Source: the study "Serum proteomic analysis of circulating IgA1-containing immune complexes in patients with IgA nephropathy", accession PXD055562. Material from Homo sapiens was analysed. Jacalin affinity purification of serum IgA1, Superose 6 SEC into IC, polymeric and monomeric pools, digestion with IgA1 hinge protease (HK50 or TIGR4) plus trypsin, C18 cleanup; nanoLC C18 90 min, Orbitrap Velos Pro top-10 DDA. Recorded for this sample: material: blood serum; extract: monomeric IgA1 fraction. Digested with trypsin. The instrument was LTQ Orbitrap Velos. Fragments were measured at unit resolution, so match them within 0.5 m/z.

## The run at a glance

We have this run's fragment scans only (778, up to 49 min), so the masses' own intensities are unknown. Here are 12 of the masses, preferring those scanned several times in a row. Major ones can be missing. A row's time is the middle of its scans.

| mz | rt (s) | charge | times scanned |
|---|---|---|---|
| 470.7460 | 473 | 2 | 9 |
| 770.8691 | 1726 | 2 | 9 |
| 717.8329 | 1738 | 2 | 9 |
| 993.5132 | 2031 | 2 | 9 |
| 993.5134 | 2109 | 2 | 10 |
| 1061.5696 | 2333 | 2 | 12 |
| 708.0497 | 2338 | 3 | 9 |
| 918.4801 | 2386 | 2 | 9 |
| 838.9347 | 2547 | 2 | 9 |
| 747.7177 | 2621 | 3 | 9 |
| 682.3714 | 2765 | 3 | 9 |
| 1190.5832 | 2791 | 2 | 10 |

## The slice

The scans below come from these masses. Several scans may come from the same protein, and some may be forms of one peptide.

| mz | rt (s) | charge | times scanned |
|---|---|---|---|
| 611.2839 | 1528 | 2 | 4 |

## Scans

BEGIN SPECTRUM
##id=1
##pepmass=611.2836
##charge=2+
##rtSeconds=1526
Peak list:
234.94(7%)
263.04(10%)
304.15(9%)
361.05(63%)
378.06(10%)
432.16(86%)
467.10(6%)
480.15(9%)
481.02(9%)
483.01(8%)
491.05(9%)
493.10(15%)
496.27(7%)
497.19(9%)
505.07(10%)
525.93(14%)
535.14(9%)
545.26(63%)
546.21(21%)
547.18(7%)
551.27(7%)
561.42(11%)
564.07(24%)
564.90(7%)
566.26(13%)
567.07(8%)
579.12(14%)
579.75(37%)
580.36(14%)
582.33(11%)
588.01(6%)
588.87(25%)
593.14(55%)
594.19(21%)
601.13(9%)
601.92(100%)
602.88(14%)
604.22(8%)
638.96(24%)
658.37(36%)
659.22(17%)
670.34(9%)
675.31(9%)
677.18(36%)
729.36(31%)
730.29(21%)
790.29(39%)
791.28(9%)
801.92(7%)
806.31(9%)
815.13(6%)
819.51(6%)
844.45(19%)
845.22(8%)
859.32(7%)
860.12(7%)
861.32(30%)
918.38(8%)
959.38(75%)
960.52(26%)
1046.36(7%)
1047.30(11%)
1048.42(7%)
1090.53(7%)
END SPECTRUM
Matched peaks: 675.31: y5, 790.29: y6 +D, 432.16: b3 +M(ox)RQ, 1047.30: b8, 304.15: b2 or y2, 601.92: p-H2O^2, 791.28: y6 13C, 1048.42: b8 13C
Peptide candidates:
#1 M(ox)RQDLEEER, probability 0.40
#2 anything else, probability 0.60

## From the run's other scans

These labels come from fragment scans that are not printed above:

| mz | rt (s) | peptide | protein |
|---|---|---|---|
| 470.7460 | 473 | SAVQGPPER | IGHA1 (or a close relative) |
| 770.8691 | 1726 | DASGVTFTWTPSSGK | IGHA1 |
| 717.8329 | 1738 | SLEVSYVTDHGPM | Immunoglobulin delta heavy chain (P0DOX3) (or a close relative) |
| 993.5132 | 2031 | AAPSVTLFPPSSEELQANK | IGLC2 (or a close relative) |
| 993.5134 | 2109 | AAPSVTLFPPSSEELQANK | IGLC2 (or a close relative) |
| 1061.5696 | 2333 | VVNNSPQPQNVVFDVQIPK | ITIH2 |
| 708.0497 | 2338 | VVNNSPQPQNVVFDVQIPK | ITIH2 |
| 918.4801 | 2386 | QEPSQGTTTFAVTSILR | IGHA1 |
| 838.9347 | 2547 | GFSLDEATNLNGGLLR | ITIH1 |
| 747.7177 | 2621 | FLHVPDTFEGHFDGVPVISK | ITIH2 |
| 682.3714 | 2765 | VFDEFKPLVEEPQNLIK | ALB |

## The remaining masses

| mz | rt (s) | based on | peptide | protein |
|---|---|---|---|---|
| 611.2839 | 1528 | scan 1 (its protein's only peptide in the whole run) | M(ox)RQDLEEER (only a guess) | PKD2L1, if the peptide is right (rests on one peptide) |
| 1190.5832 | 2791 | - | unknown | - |